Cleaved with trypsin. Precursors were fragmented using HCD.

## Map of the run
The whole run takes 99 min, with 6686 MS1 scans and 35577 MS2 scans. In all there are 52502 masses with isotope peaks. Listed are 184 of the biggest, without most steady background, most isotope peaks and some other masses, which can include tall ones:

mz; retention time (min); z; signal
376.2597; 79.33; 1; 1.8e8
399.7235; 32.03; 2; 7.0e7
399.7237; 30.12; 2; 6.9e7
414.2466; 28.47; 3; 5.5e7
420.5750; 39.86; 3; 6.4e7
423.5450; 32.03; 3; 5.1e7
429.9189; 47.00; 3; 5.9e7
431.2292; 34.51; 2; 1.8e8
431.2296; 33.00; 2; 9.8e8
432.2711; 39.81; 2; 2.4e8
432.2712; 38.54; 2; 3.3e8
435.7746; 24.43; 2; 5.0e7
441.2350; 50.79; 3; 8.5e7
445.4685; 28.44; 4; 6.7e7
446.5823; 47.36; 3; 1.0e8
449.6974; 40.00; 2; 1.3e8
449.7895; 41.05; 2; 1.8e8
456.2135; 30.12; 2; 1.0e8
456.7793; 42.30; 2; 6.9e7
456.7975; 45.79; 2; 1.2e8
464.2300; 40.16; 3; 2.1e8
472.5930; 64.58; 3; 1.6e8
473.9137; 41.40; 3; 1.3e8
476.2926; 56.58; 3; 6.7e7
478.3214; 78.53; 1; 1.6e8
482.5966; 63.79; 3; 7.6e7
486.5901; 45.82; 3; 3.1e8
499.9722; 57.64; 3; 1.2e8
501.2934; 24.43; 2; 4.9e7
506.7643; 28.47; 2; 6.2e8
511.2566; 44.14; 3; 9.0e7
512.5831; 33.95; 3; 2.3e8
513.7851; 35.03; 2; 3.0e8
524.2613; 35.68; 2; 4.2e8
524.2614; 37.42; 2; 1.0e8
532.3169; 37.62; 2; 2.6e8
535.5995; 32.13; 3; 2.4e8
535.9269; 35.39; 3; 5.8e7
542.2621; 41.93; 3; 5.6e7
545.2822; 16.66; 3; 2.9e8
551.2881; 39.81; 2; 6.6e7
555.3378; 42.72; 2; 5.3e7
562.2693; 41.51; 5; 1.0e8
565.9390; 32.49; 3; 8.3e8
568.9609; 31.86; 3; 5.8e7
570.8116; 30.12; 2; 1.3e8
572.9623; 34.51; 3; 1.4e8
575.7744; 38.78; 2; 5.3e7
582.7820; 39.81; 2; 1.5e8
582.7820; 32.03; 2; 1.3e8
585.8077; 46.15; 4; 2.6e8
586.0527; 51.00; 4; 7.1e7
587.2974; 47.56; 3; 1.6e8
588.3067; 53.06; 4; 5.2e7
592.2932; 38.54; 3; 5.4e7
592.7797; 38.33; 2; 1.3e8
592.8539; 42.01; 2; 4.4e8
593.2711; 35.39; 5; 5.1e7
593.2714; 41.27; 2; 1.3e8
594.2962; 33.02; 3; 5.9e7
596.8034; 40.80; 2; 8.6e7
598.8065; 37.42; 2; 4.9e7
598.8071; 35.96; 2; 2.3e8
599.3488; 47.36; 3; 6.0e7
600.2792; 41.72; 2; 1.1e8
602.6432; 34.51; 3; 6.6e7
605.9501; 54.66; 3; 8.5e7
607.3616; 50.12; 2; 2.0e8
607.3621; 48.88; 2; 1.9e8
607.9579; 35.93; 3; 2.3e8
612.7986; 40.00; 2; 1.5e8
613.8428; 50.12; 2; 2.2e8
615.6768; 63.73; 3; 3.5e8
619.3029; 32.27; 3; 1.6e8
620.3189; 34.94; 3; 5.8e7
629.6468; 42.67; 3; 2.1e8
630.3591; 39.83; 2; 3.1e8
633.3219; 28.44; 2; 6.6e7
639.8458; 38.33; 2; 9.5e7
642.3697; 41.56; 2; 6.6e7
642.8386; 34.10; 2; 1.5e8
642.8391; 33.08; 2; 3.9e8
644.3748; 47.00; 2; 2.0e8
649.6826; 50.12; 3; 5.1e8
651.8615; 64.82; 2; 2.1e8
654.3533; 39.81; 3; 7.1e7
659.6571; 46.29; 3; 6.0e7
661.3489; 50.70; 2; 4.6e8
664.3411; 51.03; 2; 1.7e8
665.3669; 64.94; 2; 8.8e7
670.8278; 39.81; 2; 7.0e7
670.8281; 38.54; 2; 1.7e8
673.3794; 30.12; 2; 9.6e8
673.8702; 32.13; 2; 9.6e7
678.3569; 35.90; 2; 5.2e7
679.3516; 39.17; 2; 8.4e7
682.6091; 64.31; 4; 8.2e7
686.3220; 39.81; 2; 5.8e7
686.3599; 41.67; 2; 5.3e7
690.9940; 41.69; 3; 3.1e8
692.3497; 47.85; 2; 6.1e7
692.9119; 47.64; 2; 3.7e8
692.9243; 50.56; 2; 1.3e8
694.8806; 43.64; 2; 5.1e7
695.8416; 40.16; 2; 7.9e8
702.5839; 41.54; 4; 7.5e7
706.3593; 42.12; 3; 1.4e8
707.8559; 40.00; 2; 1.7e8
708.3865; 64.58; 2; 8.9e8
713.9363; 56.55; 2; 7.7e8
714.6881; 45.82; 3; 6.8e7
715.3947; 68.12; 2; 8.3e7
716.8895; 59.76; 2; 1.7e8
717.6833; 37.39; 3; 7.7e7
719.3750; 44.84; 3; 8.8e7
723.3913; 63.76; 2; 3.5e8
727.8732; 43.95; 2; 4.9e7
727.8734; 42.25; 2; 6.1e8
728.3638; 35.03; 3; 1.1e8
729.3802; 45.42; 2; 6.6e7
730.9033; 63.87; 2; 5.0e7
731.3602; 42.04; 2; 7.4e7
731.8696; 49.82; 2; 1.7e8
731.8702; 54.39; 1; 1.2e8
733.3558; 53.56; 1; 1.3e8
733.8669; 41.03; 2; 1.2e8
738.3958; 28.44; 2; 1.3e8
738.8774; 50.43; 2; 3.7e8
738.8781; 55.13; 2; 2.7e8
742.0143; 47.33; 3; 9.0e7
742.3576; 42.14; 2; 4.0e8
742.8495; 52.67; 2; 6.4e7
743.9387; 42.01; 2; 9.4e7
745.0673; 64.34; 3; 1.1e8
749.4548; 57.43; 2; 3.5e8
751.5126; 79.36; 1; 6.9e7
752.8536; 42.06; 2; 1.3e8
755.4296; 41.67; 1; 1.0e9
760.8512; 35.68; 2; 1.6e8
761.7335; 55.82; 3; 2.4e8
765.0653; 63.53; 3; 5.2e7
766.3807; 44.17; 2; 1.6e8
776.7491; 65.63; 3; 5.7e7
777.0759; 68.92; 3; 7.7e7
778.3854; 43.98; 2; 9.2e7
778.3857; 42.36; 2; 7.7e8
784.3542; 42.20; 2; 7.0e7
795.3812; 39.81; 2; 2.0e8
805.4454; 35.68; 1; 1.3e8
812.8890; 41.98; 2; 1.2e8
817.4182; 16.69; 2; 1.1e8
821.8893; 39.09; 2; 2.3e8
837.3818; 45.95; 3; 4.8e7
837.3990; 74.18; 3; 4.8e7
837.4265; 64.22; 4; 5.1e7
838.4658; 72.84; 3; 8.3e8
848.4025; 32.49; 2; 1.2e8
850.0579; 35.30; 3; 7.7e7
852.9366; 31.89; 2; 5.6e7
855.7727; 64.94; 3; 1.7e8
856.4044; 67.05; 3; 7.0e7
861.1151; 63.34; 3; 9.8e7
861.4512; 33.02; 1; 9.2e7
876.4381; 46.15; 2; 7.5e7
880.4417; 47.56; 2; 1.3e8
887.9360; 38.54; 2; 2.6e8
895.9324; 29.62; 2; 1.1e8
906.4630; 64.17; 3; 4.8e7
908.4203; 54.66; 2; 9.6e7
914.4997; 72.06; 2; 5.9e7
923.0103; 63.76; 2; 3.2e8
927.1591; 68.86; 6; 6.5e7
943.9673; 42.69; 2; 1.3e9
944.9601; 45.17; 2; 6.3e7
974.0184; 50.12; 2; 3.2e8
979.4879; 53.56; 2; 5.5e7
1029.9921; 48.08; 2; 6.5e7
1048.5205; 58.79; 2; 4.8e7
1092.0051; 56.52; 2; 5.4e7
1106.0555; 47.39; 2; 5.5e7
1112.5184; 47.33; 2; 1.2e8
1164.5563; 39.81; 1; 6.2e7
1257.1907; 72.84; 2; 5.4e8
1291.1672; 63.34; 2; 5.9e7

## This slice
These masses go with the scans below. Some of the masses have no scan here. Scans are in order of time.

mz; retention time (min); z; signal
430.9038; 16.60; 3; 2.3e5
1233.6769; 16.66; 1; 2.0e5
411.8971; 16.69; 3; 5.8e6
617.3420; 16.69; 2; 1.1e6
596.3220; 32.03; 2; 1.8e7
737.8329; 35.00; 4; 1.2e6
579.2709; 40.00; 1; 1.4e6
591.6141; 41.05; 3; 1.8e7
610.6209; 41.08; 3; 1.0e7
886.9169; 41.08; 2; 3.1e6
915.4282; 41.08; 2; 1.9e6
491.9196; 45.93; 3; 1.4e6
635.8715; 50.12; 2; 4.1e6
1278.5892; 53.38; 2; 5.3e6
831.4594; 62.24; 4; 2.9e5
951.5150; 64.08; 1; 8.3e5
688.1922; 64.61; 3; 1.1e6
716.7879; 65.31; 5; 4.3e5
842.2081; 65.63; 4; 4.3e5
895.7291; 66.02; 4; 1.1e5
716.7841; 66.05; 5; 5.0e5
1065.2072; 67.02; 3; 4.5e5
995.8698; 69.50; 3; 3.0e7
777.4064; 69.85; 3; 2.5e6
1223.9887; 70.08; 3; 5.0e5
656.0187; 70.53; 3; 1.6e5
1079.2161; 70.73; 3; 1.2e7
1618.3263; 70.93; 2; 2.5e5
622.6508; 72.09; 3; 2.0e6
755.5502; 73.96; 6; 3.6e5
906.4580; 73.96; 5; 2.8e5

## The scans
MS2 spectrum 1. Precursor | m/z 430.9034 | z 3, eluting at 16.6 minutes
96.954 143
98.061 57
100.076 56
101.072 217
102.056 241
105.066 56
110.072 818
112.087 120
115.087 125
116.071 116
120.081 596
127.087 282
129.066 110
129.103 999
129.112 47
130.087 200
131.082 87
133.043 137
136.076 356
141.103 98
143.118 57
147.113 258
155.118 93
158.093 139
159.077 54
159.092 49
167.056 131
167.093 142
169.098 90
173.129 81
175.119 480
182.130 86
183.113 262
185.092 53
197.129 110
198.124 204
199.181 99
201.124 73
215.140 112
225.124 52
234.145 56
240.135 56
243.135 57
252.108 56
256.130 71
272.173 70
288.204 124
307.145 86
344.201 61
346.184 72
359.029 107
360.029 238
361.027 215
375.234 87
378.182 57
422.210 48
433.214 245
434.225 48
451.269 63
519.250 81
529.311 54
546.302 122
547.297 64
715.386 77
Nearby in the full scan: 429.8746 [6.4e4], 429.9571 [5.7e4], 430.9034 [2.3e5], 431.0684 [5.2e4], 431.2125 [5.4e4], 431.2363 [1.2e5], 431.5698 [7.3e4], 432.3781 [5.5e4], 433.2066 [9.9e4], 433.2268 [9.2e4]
Candidates, best first: {"VPAVH(cam)GPVVAC(cam)K": 0.20, "(cam)-VPAVHGPVVAC(cam)K": 0.10}
Ions assigned for the leading candidate: 147.113: y1 | 307.145: y2 | 378.182: y3 | 197.129: b2 | 715.386: b7 | 129.103: y1-H2O | 130.087: y1-NH3 | 110.072: imm(H) | 133.043: imm(C(cam))

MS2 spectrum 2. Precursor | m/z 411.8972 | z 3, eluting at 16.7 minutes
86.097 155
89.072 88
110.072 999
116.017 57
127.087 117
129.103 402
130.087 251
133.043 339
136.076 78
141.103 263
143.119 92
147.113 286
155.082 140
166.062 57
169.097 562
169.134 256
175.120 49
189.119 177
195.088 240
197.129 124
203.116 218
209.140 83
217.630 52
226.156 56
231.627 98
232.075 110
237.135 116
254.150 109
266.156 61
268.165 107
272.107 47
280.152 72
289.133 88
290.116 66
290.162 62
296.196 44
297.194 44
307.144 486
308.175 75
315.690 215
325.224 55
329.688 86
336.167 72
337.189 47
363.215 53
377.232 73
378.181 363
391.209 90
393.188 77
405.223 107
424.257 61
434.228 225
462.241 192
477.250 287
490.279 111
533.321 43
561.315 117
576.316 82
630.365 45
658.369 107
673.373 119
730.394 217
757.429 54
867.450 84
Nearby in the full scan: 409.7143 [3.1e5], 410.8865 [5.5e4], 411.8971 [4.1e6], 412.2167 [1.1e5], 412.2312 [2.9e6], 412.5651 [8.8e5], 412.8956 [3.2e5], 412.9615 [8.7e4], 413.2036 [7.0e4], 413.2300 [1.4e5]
Candidates, best first: {"VPAVHGPVVAC(cam)K": 0.99}
Ions assigned: 147.113: y1 | 307.144: y2 | 378.181: y3 | 477.250: y4 | 576.316: y5 | 673.373: y6 | 337.189: y6^2 | 730.394: y7 | 867.450: y8 | 434.228: y8^2 | 197.129: b2 | 268.165: b3 | 561.315: b6 | 658.369: b7 | 329.688: b7^2 | 757.429: b8 | 129.103: y1-H2O | 130.087: y1-NH3 | 289.133: y2-H2O | 290.116: y2-NH3 | 280.152: y5-NH3^2 | 169.134: a2 | 533.321: a6 | 127.087: internal GP-CO | 141.103: internal PA-CO | 155.082: internal GP | 169.097: internal PA | 195.088: internal HG | 209.140: internal VH-CO | 232.075: internal AC(cam) | 237.135: internal VH | 254.150: internal GPV | 296.196: internal PVV | 308.175: internal AVH | 391.209: internal VHGP | 405.223: internal PAVH | 110.072: imm(H) | 133.043: imm(C(cam))

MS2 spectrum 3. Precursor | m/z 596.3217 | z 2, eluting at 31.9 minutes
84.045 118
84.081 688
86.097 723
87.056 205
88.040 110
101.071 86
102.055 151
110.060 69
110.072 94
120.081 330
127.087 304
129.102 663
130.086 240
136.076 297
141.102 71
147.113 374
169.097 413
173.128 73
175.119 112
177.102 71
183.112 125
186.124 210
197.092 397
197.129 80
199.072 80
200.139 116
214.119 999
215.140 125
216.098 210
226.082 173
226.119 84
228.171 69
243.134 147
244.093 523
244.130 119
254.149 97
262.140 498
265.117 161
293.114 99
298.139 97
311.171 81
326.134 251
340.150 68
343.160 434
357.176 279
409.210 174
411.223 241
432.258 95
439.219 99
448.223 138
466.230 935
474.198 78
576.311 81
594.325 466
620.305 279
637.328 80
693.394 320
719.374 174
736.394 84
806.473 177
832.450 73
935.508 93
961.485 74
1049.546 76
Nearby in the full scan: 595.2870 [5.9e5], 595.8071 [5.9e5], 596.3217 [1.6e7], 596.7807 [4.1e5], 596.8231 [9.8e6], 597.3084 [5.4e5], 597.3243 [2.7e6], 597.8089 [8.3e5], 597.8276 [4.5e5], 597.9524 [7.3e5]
Candidates, best first: {"VNELVK(carb)GFDK": 0.80}
Ions assigned: 147.113: y1 | 262.140: y2 | 409.210: y3 | 466.230: y4 | 637.328: y5 | 736.394: y6 | 214.119: b2 | 343.160: b3 | 129.102: y1-H2O | 130.086: y1-NH3 | 244.130: y2-H2O | 448.223: y4-H2O | 620.305: y5-NH3 | 719.374: y6-NH3 | 832.450: y7-NH3 | 197.092: b2-NH3 | 326.134: b3-NH3 | 439.219: b4-NH3 | 186.124: a2 | 215.140: internal EL-CO | 216.098: internal NE-CO | 226.082: internal NE-H2O | 243.134: internal EL | 244.093: internal NE | 357.176: internal NEL | 84.045: imm(E-H2O) | 84.081: imm(K-NH3) | 86.097: imm(L/I) | 87.056: imm(N) | 88.040: imm(D) | 102.055: imm(E) | 120.081: imm(F)

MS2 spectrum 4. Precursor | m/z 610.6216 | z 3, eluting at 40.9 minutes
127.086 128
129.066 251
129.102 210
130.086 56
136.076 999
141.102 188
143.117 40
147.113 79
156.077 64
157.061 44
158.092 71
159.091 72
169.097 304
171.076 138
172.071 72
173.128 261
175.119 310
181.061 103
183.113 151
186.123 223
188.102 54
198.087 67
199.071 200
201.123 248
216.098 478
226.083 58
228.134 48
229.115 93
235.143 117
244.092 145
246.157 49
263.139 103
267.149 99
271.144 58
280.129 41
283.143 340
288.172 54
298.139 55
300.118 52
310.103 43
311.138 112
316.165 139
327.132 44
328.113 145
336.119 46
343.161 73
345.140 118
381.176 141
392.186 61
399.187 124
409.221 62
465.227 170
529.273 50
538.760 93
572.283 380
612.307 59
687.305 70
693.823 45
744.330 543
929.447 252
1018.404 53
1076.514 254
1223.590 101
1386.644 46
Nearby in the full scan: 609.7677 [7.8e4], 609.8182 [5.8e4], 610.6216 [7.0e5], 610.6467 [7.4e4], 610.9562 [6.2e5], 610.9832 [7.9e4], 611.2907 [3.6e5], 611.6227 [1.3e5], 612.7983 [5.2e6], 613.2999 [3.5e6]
Candidates, best first: {"TNEVYFFK(cam)GDYYAR": 0.90}
Ions assigned: 175.119: y1 | 246.157: y2 | 409.221: y3 | 572.283: y4 | 687.305: y5 | 744.330: y6 | 929.447: y7 | 465.227: y7^2 | 1076.514: y8 | 538.760: y8^2 | 1223.590: y9 | 1386.644: y10 | 693.823: y10^2 | 216.098: b2 | 345.140: b3 | 158.092: y1-NH3 | 198.087: b2-H2O | 199.071: b2-NH3 | 327.132: b3-H2O | 328.113: b3-NH3 | 188.102: a2 | 226.083: internal NE-H2O | 235.143: internal VY-CO | 244.092: internal NE | 263.139: internal VY | 283.143: internal YF-CO | 311.138: internal YF | 336.119: internal GDY | 343.161: internal NEV | 136.076: imm(Y)

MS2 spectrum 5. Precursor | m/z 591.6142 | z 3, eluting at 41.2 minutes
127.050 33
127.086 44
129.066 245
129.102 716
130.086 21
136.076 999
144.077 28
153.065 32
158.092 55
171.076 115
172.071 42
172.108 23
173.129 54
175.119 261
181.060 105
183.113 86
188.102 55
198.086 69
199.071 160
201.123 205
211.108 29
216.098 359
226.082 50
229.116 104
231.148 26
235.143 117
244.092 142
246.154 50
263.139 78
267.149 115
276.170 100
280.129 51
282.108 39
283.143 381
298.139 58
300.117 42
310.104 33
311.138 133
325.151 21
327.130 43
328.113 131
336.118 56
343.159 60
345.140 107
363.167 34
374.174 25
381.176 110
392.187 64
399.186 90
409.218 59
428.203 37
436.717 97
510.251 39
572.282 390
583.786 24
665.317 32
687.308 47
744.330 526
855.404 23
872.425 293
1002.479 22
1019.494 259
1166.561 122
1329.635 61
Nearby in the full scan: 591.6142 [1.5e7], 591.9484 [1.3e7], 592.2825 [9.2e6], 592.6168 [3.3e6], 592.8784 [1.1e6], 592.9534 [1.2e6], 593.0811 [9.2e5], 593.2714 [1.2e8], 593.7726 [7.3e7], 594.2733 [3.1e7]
Compared with scan 4, this peptide measures about 57.02 Da lighter. Shared peaks include scan 4's b2, b3, y1, y2, y3, y4, y5 and y6. Moved by the same mass, divided by the ion's charge: scan 4's y7 to 872.425, y7^2 to 436.717, y8 to 1019.494, y8^2 to 510.251, y9 to 1166.561.
Candidates, best first: {"TNEVYFFKGDYYAR": 0.99}
Ions assigned: 175.119: y1 | 246.154: y2 | 409.218: y3 | 572.282: y4 | 687.308: y5 | 744.330: y6 | 872.425: y7 | 436.717: y7^2 | 1019.494: y8 | 510.251: y8^2 | 1166.561: y9 | 583.786: y9^2 | 1329.635: y10 | 665.317: y10^2 | 216.098: b2 | 345.140: b3 | 158.092: y1-NH3 | 855.404: y7-NH3 | 428.203: y7-NH3^2 | 198.086: b2-H2O | 199.071: b2-NH3 | 327.130: b3-H2O | 328.113: b3-NH3 | 188.102: a2 | 226.082: internal NE-H2O | 235.143: internal VY-CO | 244.092: internal NE | 263.139: internal VY | 276.170: internal FK | 283.143: internal YF-CO | 311.138: internal YF | 325.151: internal NEV-H2O | 336.118: internal GDY | 343.159: internal NEV | 136.076: imm(Y)

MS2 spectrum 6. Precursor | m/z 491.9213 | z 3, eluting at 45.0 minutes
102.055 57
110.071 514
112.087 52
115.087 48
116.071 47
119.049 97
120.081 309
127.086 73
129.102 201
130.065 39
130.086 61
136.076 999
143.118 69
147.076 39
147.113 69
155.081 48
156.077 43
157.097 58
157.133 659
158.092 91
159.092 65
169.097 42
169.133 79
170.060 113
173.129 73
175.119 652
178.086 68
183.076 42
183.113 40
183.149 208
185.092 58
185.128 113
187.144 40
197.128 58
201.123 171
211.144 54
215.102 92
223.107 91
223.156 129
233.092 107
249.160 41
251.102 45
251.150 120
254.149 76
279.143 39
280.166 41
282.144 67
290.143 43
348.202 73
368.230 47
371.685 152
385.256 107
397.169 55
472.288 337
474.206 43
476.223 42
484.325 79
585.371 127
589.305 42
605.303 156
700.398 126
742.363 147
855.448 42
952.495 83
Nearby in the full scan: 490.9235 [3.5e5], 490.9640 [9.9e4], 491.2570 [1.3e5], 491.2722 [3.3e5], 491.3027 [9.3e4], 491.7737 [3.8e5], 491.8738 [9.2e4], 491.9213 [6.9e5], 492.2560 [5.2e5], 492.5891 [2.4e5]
Candidates, best first: {"ALYSSPIHIW(ox)DR": 0.65, "ALYSSPIH(ox)IWDR": 0.05}
Ions assigned for the leading candidate: 175.119: y1 | 290.143: y2 | 605.303: y4 | 742.363: y5 | 371.685: y5^2 | 855.448: y6 | 952.495: y7 | 185.128: b2 | 158.092: y1-NH3 | 474.206: y3-H2O | 157.133: a2 | 157.097: internal SP-CO | 183.149: internal PI-CO | 185.092: internal SP | 211.144: internal PI | 223.107: internal YS-CO | 223.156: internal IH-CO | 233.092: internal YS-H2O | 251.102: internal YS | 251.150: internal IH | 348.202: internal PIH | 110.071: imm(H) | 112.087: imm(R-NH3) | 136.076: imm(Y) | 159.092: imm(W)

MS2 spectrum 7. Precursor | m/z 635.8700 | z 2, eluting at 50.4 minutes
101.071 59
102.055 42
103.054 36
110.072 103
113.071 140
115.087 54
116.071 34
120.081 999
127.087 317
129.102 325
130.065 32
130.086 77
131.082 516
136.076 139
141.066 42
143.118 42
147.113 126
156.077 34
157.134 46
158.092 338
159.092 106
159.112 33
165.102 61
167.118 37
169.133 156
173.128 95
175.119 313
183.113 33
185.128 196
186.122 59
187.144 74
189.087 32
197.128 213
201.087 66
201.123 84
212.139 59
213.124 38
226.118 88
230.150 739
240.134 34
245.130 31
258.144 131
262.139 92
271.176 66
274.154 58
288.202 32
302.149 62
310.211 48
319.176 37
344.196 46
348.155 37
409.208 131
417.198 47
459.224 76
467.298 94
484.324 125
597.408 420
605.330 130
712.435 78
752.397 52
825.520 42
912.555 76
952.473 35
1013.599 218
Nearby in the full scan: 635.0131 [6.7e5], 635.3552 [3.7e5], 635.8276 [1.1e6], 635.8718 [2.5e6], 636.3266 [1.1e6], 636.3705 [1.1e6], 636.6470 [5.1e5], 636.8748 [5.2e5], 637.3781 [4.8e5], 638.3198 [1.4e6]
Candidates, best first: {"(cam)-TVTSLDLPVLR": 0.70}
Ions assigned: 175.119: y1 | 288.202: y2 | 484.324: y4 | 597.408: y5 | 712.435: y6 | 825.520: y7 | 912.555: y8 | 1013.599: y9 | 258.144: b2 | 158.092: y1-NH3 | 271.176: y2-NH3 | 467.298: y4-NH3 | 240.134: b2-H2O | 131.082: a1 | 230.150: a2 | 310.211: internal LPV | 417.198: internal TSLD

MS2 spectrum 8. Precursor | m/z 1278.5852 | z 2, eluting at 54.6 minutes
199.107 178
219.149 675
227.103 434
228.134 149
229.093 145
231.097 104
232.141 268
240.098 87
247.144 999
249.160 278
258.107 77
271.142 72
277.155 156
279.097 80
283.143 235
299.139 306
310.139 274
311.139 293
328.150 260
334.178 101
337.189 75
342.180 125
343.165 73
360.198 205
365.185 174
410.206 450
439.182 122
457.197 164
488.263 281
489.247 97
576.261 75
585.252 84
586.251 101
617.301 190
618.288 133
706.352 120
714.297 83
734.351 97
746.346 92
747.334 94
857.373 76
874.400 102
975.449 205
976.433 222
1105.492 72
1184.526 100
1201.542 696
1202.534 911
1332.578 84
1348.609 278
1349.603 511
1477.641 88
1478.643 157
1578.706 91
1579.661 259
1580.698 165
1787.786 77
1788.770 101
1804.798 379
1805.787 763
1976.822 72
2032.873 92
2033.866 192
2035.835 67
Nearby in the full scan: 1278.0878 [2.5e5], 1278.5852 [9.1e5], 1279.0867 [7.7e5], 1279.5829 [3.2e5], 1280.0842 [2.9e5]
Candidates, best first: {"VFYLGGNPETEFPETQEEQQGR via the M+1 peak": 0.35, "VFYLGGN(deam)PETEFPETQEEQQGR": 0.35}
Ions assigned for the leading candidate: 232.141: y2 | 360.198: y3 | 488.263: y4 | 617.301: y5 | 746.346: y6 | 874.400: y7 | 975.449: y8 | 1201.542: y10 | 1348.609: y11 | 1477.641: y12 | 1578.706: y13 | 1804.798: y15 | 2032.873: y18 | 247.144: b2 | 410.206: b3 | 857.373: y7-NH3 | 1184.526: y10-NH3 | 1787.786: y15-NH3 | 734.351: b7-NH3 | 219.149: a2 | 199.107: internal PE-CO | 227.103: internal PE | 228.134: internal LGG | 229.093: internal GGN | 231.097: internal ET | 240.098: internal QE-H2O | 249.160: internal YL-CO | 258.107: internal QE | 277.155: internal YL | 283.143: internal FY-CO | 310.139: internal PET-H2O | 311.139: internal FY | 328.150: internal PET | 334.178: internal YLG | 342.180: internal LGGN | 585.252: internal PETQE | 714.297: internal PETQEE | 586.251: internal PETQE iso1 | 1349.603: y11 iso1 | 1478.643: y12 iso1 | 1805.787: y15 iso1 | 2033.866: y18 iso1

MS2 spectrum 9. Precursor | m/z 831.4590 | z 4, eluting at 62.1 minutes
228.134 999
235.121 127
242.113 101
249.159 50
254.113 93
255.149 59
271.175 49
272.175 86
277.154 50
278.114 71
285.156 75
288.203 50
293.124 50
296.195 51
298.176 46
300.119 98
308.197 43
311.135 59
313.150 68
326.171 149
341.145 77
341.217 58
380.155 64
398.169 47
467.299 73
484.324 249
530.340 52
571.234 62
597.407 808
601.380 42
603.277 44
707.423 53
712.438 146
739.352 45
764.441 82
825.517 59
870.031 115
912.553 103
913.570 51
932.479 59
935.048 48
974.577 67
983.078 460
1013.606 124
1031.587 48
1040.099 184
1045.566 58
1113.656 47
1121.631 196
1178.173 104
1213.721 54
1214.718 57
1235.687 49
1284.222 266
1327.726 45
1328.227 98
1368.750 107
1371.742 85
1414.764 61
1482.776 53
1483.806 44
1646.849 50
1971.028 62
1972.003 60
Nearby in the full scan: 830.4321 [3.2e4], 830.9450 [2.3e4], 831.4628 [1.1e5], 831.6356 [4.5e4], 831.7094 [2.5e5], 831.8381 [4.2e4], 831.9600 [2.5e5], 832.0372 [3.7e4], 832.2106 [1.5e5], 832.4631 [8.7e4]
Candidates, best first: {"LNIGPSSSPDIYNPEAGRIKTVTSLDLPVLR": 0.99}
Ions assigned: 288.203: y2 | 484.324: y4 | 597.407: y5 | 712.438: y6 | 825.517: y7 | 912.553: y8 | 1013.606: y9 | 1213.721: y11 | 870.031: y16^2 | 983.078: y18^2 | 1040.099: y19^2 | 1121.631: y20^2 | 1178.173: y21^2 | 1235.687: y22^2 | 1284.222: y23^2 | 1327.726: y24^2 | 1414.764: y26^2 | 228.134: b2 | 341.217: b3 | 271.175: y2-NH3 | 467.299: y4-NH3 | 1031.587: y19-NH3^2 | 242.113: internal GPS | 249.159: internal IY-CO | 277.154: internal IY | 278.114: internal YN | 285.156: internal NIG | 300.119: internal SPD | 326.171: internal PDI | 341.145: internal NPE | 571.234: internal PSSSPD | 603.277: internal PDIYN | 1214.718: y11 iso1 | 1328.227: y24^2 iso1

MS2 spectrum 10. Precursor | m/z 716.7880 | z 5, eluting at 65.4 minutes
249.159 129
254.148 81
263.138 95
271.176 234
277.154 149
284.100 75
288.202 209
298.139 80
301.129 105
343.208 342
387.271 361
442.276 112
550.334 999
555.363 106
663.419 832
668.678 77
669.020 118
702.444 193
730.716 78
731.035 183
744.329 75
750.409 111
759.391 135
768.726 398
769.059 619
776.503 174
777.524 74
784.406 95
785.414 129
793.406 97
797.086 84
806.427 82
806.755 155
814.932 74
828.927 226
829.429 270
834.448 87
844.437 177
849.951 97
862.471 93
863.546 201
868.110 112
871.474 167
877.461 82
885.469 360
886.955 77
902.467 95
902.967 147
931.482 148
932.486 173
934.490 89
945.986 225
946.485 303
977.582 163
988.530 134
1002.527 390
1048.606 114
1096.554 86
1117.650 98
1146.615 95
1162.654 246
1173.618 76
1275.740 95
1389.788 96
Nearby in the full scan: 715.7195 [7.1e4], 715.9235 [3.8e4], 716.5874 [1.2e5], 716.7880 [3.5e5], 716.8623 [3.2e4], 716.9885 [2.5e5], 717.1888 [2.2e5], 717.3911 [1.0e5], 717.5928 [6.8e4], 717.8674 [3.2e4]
Candidates, best first: {"LSAEYVRLYRNGIYAPHWNINANSLLYVIR via the M+1 peak": 0.90}
Ions assigned: 288.202: y2 | 387.271: y3 | 550.334: y4 | 663.419: y5 | 776.503: y6 | 863.546: y7 | 977.582: y8 | 1048.606: y9 | 1162.654: y10 | 1275.740: y11 | 1389.788: y12 | 849.951: b14^2 | 885.469: b15^2 | 1002.527: b17^2 | 668.678: b17^3 | 730.716: b18^3 | 768.726: b19^3 | 806.427: b20^3 | 844.437: b21^3 | 868.110: b22^3 | 271.176: y2-NH3 | 932.486: y16-NH3^2 | 254.148: b3-H2O | 249.159: internal LY-CO | 263.138: internal YV | 277.154: internal LY | 301.129: internal WN | 769.059: b19^3 iso1 | 806.755: b20^3 iso1

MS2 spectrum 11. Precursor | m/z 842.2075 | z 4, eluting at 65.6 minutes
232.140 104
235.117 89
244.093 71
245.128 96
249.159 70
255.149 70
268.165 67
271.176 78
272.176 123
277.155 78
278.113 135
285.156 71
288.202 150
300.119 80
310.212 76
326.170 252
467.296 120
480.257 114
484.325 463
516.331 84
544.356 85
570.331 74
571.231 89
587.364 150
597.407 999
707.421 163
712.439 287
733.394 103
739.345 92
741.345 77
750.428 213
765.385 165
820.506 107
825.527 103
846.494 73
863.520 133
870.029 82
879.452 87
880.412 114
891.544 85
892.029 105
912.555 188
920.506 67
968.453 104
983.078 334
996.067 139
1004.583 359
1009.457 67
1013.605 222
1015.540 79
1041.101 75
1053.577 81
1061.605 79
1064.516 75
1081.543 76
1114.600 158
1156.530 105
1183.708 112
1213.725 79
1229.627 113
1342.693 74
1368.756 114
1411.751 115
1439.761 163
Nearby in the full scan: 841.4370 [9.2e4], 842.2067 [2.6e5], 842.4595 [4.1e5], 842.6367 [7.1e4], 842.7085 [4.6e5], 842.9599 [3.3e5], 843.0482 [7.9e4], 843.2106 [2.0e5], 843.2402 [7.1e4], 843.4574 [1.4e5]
Candidates, best first: {"LNIGPSSSPDIYNPEAGRIK(carb)TVTSLDLPVLR": 0.30}
Ions assigned: 288.202: y2 | 484.325: y4 | 597.407: y5 | 712.439: y6 | 825.527: y7 | 912.555: y8 | 1013.605: y9 | 1213.725: y11 | 891.544: y16^2 | 1004.583: y18^2 | 1061.605: y19^2 | 968.453: b10 | 1081.543: b11 | 271.176: y2-NH3 | 467.296: y4-NH3 | 996.067: y18-NH3^2 | 1064.516: b11-NH3 | 249.159: internal IY-CO | 268.165: internal IGP | 277.155: internal IY | 278.113: internal YN | 285.156: internal NIG | 300.119: internal SPD | 310.212: internal LPV | 326.170: internal PDI

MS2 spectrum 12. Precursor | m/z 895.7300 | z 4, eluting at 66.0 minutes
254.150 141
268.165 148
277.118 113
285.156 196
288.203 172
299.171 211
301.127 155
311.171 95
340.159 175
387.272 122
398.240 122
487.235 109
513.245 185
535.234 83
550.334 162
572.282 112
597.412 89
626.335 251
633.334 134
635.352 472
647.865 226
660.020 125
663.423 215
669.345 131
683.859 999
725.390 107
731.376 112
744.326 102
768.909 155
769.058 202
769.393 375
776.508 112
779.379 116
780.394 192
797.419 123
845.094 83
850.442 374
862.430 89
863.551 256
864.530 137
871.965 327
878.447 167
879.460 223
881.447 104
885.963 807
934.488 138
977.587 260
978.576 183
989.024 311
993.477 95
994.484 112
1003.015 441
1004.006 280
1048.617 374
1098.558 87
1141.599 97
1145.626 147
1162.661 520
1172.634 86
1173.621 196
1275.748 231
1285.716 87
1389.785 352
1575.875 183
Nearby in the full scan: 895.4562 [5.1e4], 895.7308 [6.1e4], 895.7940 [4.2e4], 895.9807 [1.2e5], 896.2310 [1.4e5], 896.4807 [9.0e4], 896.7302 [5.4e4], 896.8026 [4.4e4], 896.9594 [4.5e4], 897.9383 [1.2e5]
Candidates, best first: {"LSAEYVRLYRN(deam)GIYAPHWNINANSLLYVIR": 0.95}
Ions assigned: 288.203: y2 | 387.272: y3 | 550.334: y4 | 663.423: y5 | 776.508: y6 | 977.587: y8 | 1048.617: y9 | 1162.661: y10 | 1275.748: y11 | 1389.785: y12 | 1575.875: y13 | 683.859: b11^2 | 768.909: b13^2 | 850.442: b14^2 | 885.963: b15^2 | 934.488: b16^2 | 1003.015: b17^2 | 769.058: b19^3 | 1145.626: y10-NH3 | 254.150: b3-H2O | 299.171: internal INA | 301.127: internal WN | 769.393: b19^3 iso1

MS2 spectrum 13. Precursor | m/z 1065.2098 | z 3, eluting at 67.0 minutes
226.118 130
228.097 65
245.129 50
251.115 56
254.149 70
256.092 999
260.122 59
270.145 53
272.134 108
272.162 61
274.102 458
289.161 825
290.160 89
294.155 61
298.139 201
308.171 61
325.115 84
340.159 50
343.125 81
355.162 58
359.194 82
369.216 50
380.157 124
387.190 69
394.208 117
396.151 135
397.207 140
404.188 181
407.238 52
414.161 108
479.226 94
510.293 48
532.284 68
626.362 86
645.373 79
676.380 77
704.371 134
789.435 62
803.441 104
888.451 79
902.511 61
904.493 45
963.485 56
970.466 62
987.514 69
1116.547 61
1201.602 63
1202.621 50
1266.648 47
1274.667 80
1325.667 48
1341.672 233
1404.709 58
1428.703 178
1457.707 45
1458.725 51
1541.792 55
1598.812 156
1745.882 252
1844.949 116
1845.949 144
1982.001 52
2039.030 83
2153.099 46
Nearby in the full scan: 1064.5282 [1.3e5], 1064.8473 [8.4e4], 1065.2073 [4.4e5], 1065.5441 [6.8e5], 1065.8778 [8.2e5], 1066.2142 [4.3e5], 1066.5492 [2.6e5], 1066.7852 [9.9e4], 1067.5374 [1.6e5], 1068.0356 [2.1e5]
Candidates, best first: {"DSAISATPAEVLGHVFGLSPQEVNELKN(deam)NR": 0.98}
Ions assigned: 289.161: y2 | 404.188: y3 | 532.284: y4 | 645.373: y5 | 888.451: y7 | 987.514: y8 | 1341.672: y11 | 1428.703: y12 | 1541.792: y13 | 1598.812: y14 | 1745.882: y15 | 1844.949: y16 | 1982.001: y17 | 2039.030: y18 | 1274.667: y23^2 | 274.102: b3 | 387.190: b4 | 272.134: y2-NH3 | 256.092: b3-H2O | 1201.602: b24-H2O^2 | 359.194: a4 | 226.118: internal PQ | 254.149: internal SAI-H2O | 260.122: internal SAT | 270.145: internal ATP | 272.162: internal SAI | 294.155: internal GHV | 298.139: internal PAE | 308.171: internal LGH | 355.162: internal PQE | 397.207: internal PAEV | 407.238: internal VLGH | 510.293: internal PAEVL | 1845.949: y16 iso1

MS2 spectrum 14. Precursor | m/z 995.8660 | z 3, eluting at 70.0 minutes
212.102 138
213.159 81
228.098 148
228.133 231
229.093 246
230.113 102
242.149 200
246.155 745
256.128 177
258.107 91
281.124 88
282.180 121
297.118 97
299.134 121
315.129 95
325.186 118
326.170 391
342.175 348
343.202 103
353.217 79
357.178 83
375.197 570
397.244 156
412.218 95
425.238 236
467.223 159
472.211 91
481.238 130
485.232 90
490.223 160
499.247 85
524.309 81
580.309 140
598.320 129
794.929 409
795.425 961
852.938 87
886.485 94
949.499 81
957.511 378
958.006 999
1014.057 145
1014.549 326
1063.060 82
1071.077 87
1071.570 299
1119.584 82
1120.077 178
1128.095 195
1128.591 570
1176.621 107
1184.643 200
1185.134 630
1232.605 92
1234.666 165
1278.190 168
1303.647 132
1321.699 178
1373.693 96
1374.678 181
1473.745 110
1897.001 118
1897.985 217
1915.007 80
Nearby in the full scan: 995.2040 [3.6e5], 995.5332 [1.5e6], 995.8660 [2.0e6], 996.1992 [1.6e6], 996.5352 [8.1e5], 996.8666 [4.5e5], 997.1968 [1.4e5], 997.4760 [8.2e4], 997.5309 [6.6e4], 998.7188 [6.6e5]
Candidates, best first: {"LAGTSSVINDLPLDVVAATFNLERNEAR": 0.90}
Ions assigned: 246.155: y2 | 375.197: y3 | 795.425: y14^2 | 852.938: y15^2 | 1915.007: y17 | 958.006: y17^2 | 1014.549: y18^2 | 242.149: b3 | 343.202: b4 | 1071.570: b11 | 472.211: y4-NH3 | 1232.605: y10-NH3 | 1303.647: y11-NH3 | 1373.693: y12-H2O | 1374.678: y12-NH3 | 1473.745: y13-NH3 | 1897.001: y17-H2O | 1897.985: y17-NH3 | 949.499: y17-NH3^2 | 1063.060: y19-H2O^2 | 1120.077: y20-H2O^2 | 1176.621: y21-H2O^2 | 325.186: b4-H2O | 412.218: b5-H2O | 499.247: b6-H2O | 598.320: b7-H2O | 212.102: internal AGT-H2O | 213.159: internal VI | 228.133: internal IN | 230.113: internal AGT | 297.118: internal NEA-H2O | 315.129: internal NEA | 326.170: internal DLP | 357.178: internal NLE | 425.238: internal PLDV | 524.309: internal PLDVV

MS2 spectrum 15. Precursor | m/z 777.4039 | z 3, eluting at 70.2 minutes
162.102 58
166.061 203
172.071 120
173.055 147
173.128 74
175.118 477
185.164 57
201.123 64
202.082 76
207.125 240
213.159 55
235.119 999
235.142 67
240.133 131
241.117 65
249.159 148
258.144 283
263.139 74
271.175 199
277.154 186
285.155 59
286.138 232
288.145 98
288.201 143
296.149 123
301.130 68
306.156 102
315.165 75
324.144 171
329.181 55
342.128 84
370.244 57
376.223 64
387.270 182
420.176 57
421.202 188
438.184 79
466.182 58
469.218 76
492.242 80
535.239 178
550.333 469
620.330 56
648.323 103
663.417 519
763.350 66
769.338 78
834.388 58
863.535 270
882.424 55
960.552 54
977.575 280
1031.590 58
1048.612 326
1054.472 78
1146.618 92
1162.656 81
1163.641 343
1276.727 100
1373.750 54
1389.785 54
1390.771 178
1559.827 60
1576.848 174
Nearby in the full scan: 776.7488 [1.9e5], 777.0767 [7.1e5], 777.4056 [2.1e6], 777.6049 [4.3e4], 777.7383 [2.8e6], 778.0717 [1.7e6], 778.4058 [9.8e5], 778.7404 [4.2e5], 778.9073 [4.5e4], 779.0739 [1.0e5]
Candidates, best first: {"N(deam)GIYAPHWNNNANSLLYVIR": 0.55, "NGIYAPHWNNNANSLLYVIR via the M+1 peak": 0.25}
Ions assigned for the leading candidate: 175.118: y1 | 288.201: y2 | 387.270: y3 | 550.333: y4 | 663.417: y5 | 863.535: y7 | 977.575: y8 | 1048.612: y9 | 1162.656: y10 | 173.055: b2 | 286.138: b3 | 1054.472: b9 | 834.388: b15^2 | 271.175: y2-NH3 | 370.244: y3-NH3 | 960.552: y8-NH3 | 1031.590: y9-NH3 | 258.144: a3 | 173.128: internal SL-CO | 185.164: internal VI-CO | 201.123: internal SL | 202.082: internal NS | 207.125: internal PH-CO | 213.159: internal VI | 235.119: internal PH | 235.142: internal YV-CO | 249.159: internal IY-CO | 263.139: internal YV | 277.154: internal IY | 296.149: internal HW-CO | 301.130: internal WN | 306.156: internal APH | 315.165: internal NSL | 324.144: internal HW | 376.223: internal LYV | 438.184: internal HWN | 469.218: internal YAPH | 535.239: internal PHWN

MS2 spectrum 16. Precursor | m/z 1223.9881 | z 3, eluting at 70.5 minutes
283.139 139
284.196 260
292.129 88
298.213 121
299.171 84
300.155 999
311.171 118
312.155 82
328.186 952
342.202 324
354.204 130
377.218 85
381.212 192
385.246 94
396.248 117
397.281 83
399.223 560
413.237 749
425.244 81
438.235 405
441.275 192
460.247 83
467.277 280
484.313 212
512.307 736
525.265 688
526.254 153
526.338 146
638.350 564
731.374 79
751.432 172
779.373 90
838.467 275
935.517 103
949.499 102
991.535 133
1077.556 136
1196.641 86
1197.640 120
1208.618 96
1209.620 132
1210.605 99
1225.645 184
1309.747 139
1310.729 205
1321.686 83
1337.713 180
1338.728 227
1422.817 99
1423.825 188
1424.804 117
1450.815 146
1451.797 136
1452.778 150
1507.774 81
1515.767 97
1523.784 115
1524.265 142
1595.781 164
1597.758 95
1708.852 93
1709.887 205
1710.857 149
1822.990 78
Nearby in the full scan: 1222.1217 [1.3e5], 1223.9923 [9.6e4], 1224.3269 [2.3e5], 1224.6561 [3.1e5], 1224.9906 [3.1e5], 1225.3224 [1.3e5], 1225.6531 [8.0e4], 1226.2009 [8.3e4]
Candidates, best first: {"VLDLAIPVNRPGQIQSFLLSGNQN(deam)QQSILSGFSK": 0.30, "VLDLAIPVNRPGQIQSFLLSGN(deam)QNQQSILSGFSK": 0.20, "VLDLAIPVNRPGQIQSFLLSGNQ(deam)NQQSILSGFSK": 0.15, "VLDLAIPVNRPGQIQSFLLSGNQNQ(deam)QSILSGFSK": 0.10}
Ions assigned for the leading candidate: 381.212: y3 | 438.235: y4 | 525.265: y5 | 638.350: y6 | 751.432: y7 | 838.467: y8 | 1209.620: y11 | 1595.781: y15 | 1708.852: y16 | 328.186: b3 | 441.275: b4 | 512.307: b5 | 311.171: y6-NH3^2 | 949.499: y9-NH3 | 1077.556: y10-NH3 | 1709.887: b32-H2O^2 | 484.313: a5 | 283.139: internal PGQ | 292.129: internal SGF | 298.213: internal LAI | 299.171: internal GQI | 300.155: internal DLA | 342.202: internal LDL | 413.237: internal LDLA

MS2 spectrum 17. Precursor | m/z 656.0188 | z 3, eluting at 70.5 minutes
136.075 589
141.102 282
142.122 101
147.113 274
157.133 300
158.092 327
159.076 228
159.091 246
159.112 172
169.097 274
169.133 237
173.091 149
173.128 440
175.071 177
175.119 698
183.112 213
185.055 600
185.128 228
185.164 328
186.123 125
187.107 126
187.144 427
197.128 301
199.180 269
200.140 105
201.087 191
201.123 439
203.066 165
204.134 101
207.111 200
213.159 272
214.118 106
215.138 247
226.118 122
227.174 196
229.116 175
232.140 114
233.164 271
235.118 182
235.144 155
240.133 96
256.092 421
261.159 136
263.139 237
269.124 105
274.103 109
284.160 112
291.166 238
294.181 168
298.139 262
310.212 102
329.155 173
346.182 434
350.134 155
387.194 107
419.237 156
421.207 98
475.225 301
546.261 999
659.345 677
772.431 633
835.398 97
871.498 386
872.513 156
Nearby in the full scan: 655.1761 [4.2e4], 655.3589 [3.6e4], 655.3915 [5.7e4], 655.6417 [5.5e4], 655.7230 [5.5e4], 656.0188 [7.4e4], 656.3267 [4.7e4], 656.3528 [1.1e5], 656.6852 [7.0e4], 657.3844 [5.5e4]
Candidates, best first: {"FSDVTK(carb)NFLVLLAENGR": 0.85}
Ions assigned: 175.119: y1 | 232.140: y2 | 346.182: y3 | 475.225: y4 | 546.261: y5 | 659.345: y6 | 772.431: y7 | 871.498: y8 | 350.134: b3 | 835.398: b7 | 158.092: y1-NH3 | 329.155: y3-NH3 | 207.111: a2

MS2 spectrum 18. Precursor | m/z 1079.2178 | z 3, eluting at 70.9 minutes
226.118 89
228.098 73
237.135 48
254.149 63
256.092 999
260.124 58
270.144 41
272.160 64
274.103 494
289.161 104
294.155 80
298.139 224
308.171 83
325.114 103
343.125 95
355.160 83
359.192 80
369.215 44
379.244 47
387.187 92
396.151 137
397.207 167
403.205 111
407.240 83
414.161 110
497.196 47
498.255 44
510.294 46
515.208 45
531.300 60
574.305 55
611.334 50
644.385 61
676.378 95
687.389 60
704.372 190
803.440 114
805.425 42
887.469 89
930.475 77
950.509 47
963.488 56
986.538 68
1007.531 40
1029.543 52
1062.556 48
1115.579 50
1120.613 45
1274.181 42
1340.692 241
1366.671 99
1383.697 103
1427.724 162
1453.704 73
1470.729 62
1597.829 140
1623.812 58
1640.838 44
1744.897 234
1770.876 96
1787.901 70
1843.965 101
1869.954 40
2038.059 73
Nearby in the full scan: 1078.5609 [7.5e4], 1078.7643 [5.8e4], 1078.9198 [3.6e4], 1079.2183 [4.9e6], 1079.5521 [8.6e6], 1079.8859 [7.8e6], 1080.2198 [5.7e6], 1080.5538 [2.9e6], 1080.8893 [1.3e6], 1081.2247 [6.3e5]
Candidates, best first: no peptide assigned

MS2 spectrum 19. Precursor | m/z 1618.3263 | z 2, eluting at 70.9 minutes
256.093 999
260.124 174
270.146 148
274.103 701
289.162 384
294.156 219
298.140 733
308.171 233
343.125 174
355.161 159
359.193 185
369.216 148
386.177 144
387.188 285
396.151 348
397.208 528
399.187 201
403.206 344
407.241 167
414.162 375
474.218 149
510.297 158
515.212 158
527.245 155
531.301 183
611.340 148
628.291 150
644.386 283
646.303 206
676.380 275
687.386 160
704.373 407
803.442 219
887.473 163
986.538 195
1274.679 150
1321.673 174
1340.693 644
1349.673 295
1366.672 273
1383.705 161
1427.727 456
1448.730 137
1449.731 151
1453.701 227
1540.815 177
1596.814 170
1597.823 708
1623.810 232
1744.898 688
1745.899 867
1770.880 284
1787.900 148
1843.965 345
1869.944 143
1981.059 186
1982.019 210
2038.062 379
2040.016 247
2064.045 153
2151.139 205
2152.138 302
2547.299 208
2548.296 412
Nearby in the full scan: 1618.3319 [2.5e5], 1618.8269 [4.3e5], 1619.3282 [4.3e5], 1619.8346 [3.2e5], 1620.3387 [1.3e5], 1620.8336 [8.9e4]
Candidates, best first: none found

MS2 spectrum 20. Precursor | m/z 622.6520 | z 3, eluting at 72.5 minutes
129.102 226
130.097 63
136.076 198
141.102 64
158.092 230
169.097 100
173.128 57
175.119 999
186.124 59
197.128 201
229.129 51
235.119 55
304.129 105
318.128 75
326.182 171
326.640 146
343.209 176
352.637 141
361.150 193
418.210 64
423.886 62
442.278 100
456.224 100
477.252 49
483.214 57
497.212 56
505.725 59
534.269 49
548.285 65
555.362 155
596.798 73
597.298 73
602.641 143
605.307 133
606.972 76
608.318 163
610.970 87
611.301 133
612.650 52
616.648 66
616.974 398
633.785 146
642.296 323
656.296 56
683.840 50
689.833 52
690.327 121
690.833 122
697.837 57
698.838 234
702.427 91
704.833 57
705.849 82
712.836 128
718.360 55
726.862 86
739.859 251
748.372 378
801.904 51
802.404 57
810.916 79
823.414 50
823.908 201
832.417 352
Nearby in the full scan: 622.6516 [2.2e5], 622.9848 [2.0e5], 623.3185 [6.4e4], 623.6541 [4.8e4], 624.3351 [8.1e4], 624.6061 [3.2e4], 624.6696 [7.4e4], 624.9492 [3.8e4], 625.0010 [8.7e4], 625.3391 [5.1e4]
Candidates, best first: unidentified

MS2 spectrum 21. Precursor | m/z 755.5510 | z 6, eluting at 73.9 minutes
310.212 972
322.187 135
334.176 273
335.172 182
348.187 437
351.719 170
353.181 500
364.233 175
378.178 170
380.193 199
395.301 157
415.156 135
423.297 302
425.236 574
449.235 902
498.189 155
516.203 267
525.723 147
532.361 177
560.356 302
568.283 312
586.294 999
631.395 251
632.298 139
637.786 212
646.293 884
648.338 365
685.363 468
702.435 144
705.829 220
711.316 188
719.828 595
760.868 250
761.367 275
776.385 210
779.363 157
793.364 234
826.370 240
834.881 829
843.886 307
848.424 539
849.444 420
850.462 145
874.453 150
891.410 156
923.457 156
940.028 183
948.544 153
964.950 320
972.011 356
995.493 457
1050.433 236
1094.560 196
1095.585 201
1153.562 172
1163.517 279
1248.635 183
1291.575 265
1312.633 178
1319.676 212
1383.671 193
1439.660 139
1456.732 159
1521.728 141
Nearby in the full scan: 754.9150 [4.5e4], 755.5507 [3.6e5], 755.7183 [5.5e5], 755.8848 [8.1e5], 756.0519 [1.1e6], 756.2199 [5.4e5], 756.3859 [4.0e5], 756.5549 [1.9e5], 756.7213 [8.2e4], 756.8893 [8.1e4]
Candidates, best first: {"DGQNTPHYHLQFFTLEPNSVFLPVLLHAAM(ox)VFYVHTGSGK": 0.99}
Ions assigned: 348.187: y4 | 449.235: y5 | 586.294: y6 | 685.363: y7 | 848.424: y8 | 995.493: y9 | 1094.560: y10 | 1312.633: y12 | 1383.671: y13 | 760.868: y14^2 | 972.011: y18^2 | 648.338: y18^3 | 415.156: b4 | 516.203: b5 | 1050.433: b9 | 525.723: b9^2 | 1163.517: b10 | 1291.575: b11 | 646.293: b11^2 | 719.828: b12^2 | 793.364: b13^2 | 843.886: b14^2 | 964.950: b16^2 | 568.283: y6-H2O | 334.176: y7-H2O^2 | 1248.635: y12-CH4SO | 1319.676: y13-CH4SO | 1456.732: y14-CH4SO | 498.189: b5-H2O | 637.786: b11-NH3^2 | 711.316: b12-NH3^2 | 834.881: b14-H2O^2 | 310.212: internal LPV | 322.187: internal LHA | 364.233: internal LLH | 423.297: internal LPVL | 560.356: internal PVLLH | 631.395: internal PVLLHA | 776.385: internal PHYHLQ | 761.367: y14^2 iso1

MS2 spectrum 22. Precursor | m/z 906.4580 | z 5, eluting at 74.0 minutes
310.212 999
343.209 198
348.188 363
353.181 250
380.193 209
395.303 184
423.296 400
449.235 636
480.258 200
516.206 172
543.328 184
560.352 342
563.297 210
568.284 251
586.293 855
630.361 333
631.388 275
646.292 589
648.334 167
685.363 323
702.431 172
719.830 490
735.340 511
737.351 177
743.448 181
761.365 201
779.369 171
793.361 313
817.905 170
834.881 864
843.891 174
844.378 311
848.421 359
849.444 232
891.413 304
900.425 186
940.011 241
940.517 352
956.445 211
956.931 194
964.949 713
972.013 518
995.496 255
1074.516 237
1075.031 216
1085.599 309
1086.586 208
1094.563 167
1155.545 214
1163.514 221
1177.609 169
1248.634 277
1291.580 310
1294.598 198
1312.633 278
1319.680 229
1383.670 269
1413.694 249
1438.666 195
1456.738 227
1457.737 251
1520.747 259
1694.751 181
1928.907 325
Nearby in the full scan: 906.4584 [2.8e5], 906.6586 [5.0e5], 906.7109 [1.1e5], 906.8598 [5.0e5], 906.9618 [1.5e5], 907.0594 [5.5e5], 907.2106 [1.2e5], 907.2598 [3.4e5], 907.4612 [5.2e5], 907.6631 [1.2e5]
Same neutral mass as scan 21, at another charge and at about the same time. The peaks in common include scan 21's y6, y7, y8, y9, y10, y12, y13 and y18^2.
Candidates, best first: {"DGQNTPHYHLQFFTLEPNSVFLPVLLHAAM(ox)VFYVHTGSGK": 0.90}
Ions assigned: 348.188: y4 | 449.235: y5 | 586.293: y6 | 685.363: y7 | 848.421: y8 | 995.496: y9 | 1094.563: y10 | 1312.633: y12 | 1383.670: y13 | 1520.747: y14 | 972.013: y18^2 | 516.206: b5 | 1163.514: b10 | 1291.580: b11 | 646.292: b11^2 | 1438.666: b12 | 719.830: b12^2 | 793.361: b13^2 | 843.891: b14^2 | 900.425: b15^2 | 1928.907: b16 | 964.949: b16^2 | 568.284: y6-H2O | 1248.634: y12-CH4SO | 1319.680: y13-CH4SO | 1456.738: y14-CH4SO | 940.011: y18-CH4SO^2 | 834.881: b14-H2O^2 | 891.413: b15-H2O^2 | 956.445: b16-NH3^2 | 310.212: internal LPV | 423.296: internal LPVL | 560.352: internal PVLLH | 631.388: internal PVLLHA | 940.517: y18-CH4SO^2 iso1 | 1457.737: y14-CH4SO iso1

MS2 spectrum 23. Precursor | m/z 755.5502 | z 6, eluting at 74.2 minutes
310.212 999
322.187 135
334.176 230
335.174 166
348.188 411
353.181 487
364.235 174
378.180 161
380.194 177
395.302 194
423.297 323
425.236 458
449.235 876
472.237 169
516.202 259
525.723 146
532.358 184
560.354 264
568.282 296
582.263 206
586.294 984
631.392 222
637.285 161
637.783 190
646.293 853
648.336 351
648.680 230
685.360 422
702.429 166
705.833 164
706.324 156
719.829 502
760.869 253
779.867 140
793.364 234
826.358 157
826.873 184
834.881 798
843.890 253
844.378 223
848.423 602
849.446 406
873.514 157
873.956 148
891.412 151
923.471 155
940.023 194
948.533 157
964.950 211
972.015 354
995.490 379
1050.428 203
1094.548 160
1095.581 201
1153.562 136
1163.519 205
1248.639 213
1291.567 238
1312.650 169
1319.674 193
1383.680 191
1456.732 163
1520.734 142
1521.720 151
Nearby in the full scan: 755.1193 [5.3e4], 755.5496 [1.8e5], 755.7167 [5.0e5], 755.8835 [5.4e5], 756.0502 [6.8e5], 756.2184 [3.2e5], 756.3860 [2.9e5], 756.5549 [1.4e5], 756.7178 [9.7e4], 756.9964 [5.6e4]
The same neutral mass as scan 22, in a different charge state and at about the same time. Shared peaks include that scan's y7, y8, y9, y10, y12, y13, y14 and y18^2.
Candidates, best first: {"DGQNTPHYHLQFFTLEPNSVFLPVLLHAAM(ox)VFYVHTGSGK": 0.99}
Ions assigned: 348.188: y4 | 449.235: y5 | 586.294: y6 | 685.360: y7 | 848.423: y8 | 995.490: y9 | 1094.548: y10 | 1312.650: y12 | 1383.680: y13 | 1520.734: y14 | 760.869: y14^2 | 873.956: y16^2 | 923.471: y17^2 | 972.015: y18^2 | 648.336: y18^3 | 516.202: b5 | 1050.428: b9 | 525.723: b9^2 | 1163.519: b10 | 582.263: b10^2 | 1291.567: b11 | 646.293: b11^2 | 719.829: b12^2 | 793.364: b13^2 | 843.890: b14^2 | 964.950: b16^2 | 568.282: y6-H2O | 334.176: y7-H2O^2 | 1248.639: y12-CH4SO | 1319.674: y13-CH4SO | 1456.732: y14-CH4SO | 637.285: b11-H2O^2 | 637.783: b11-NH3^2 | 834.881: b14-H2O^2 | 891.412: b15-H2O^2 | 310.212: internal LPV | 322.187: internal LHA | 364.235: internal LLH | 423.297: internal LPVL | 560.354: internal PVLLH | 631.392: internal PVLLHA

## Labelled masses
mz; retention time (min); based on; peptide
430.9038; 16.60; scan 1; VPAVH(cam)GPVVAC(cam)K (only a guess)
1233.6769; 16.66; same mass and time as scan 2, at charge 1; VPAVHGPVVAC(cam)K
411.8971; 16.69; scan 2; VPAVHGPVVAC(cam)K
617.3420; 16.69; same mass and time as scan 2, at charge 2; VPAVHGPVVAC(cam)K
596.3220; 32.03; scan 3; VNELVK(carb)GFDK (uncertain)
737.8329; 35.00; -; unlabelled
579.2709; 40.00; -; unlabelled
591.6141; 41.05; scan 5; TNEVYFFKGDYYAR
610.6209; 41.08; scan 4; TNEVYFFK(cam)GDYYAR
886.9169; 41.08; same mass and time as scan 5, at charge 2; TNEVYFFKGDYYAR
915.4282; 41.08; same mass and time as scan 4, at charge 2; TNEVYFFK(cam)GDYYAR
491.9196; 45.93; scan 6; ALYSSPIHIW(ox)DR (uncertain)
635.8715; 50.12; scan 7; (cam)-TVTSLDLPVLR (uncertain)
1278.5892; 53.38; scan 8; VFYLGGNPETEFPETQEEQQGR via the M+1 peak (only a guess)
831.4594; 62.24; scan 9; LNIGPSSSPDIYNPEAGRIKTVTSLDLPVLR
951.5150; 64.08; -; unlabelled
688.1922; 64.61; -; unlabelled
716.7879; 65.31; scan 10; LSAEYVRLYRNGIYAPHWNINANSLLYVIR via the M+1 peak
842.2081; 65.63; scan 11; LNIGPSSSPDIYNPEAGRIK(carb)TVTSLDLPVLR (only a guess)
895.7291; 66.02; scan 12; LSAEYVRLYRN(deam)GIYAPHWNINANSLLYVIR
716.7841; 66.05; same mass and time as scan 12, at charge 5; LSAEYVRLYRN(deam)GIYAPHWNINANSLLYVIR
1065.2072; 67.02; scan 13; DSAISATPAEVLGHVFGLSPQEVNELKN(deam)NR
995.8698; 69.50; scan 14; LAGTSSVINDLPLDVVAATFNLERNEAR
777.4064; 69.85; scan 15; N(deam)GIYAPHWNNNANSLLYVIR (uncertain)
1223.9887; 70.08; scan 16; VLDLAIPVNRPGQIQSFLLSGNQN(deam)QQSILSGFSK (only a guess)
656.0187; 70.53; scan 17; FSDVTK(carb)NFLVLLAENGR
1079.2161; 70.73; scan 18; unlabelled
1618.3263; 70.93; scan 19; unlabelled
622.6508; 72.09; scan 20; unlabelled
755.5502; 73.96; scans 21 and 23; DGQNTPHYHLQFFTLEPNSVFLPVLLHAAM(ox)VFYVHTGSGK
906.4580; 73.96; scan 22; DGQNTPHYHLQFFTLEPNSVFLPVLLHAAM(ox)VFYVHTGSGK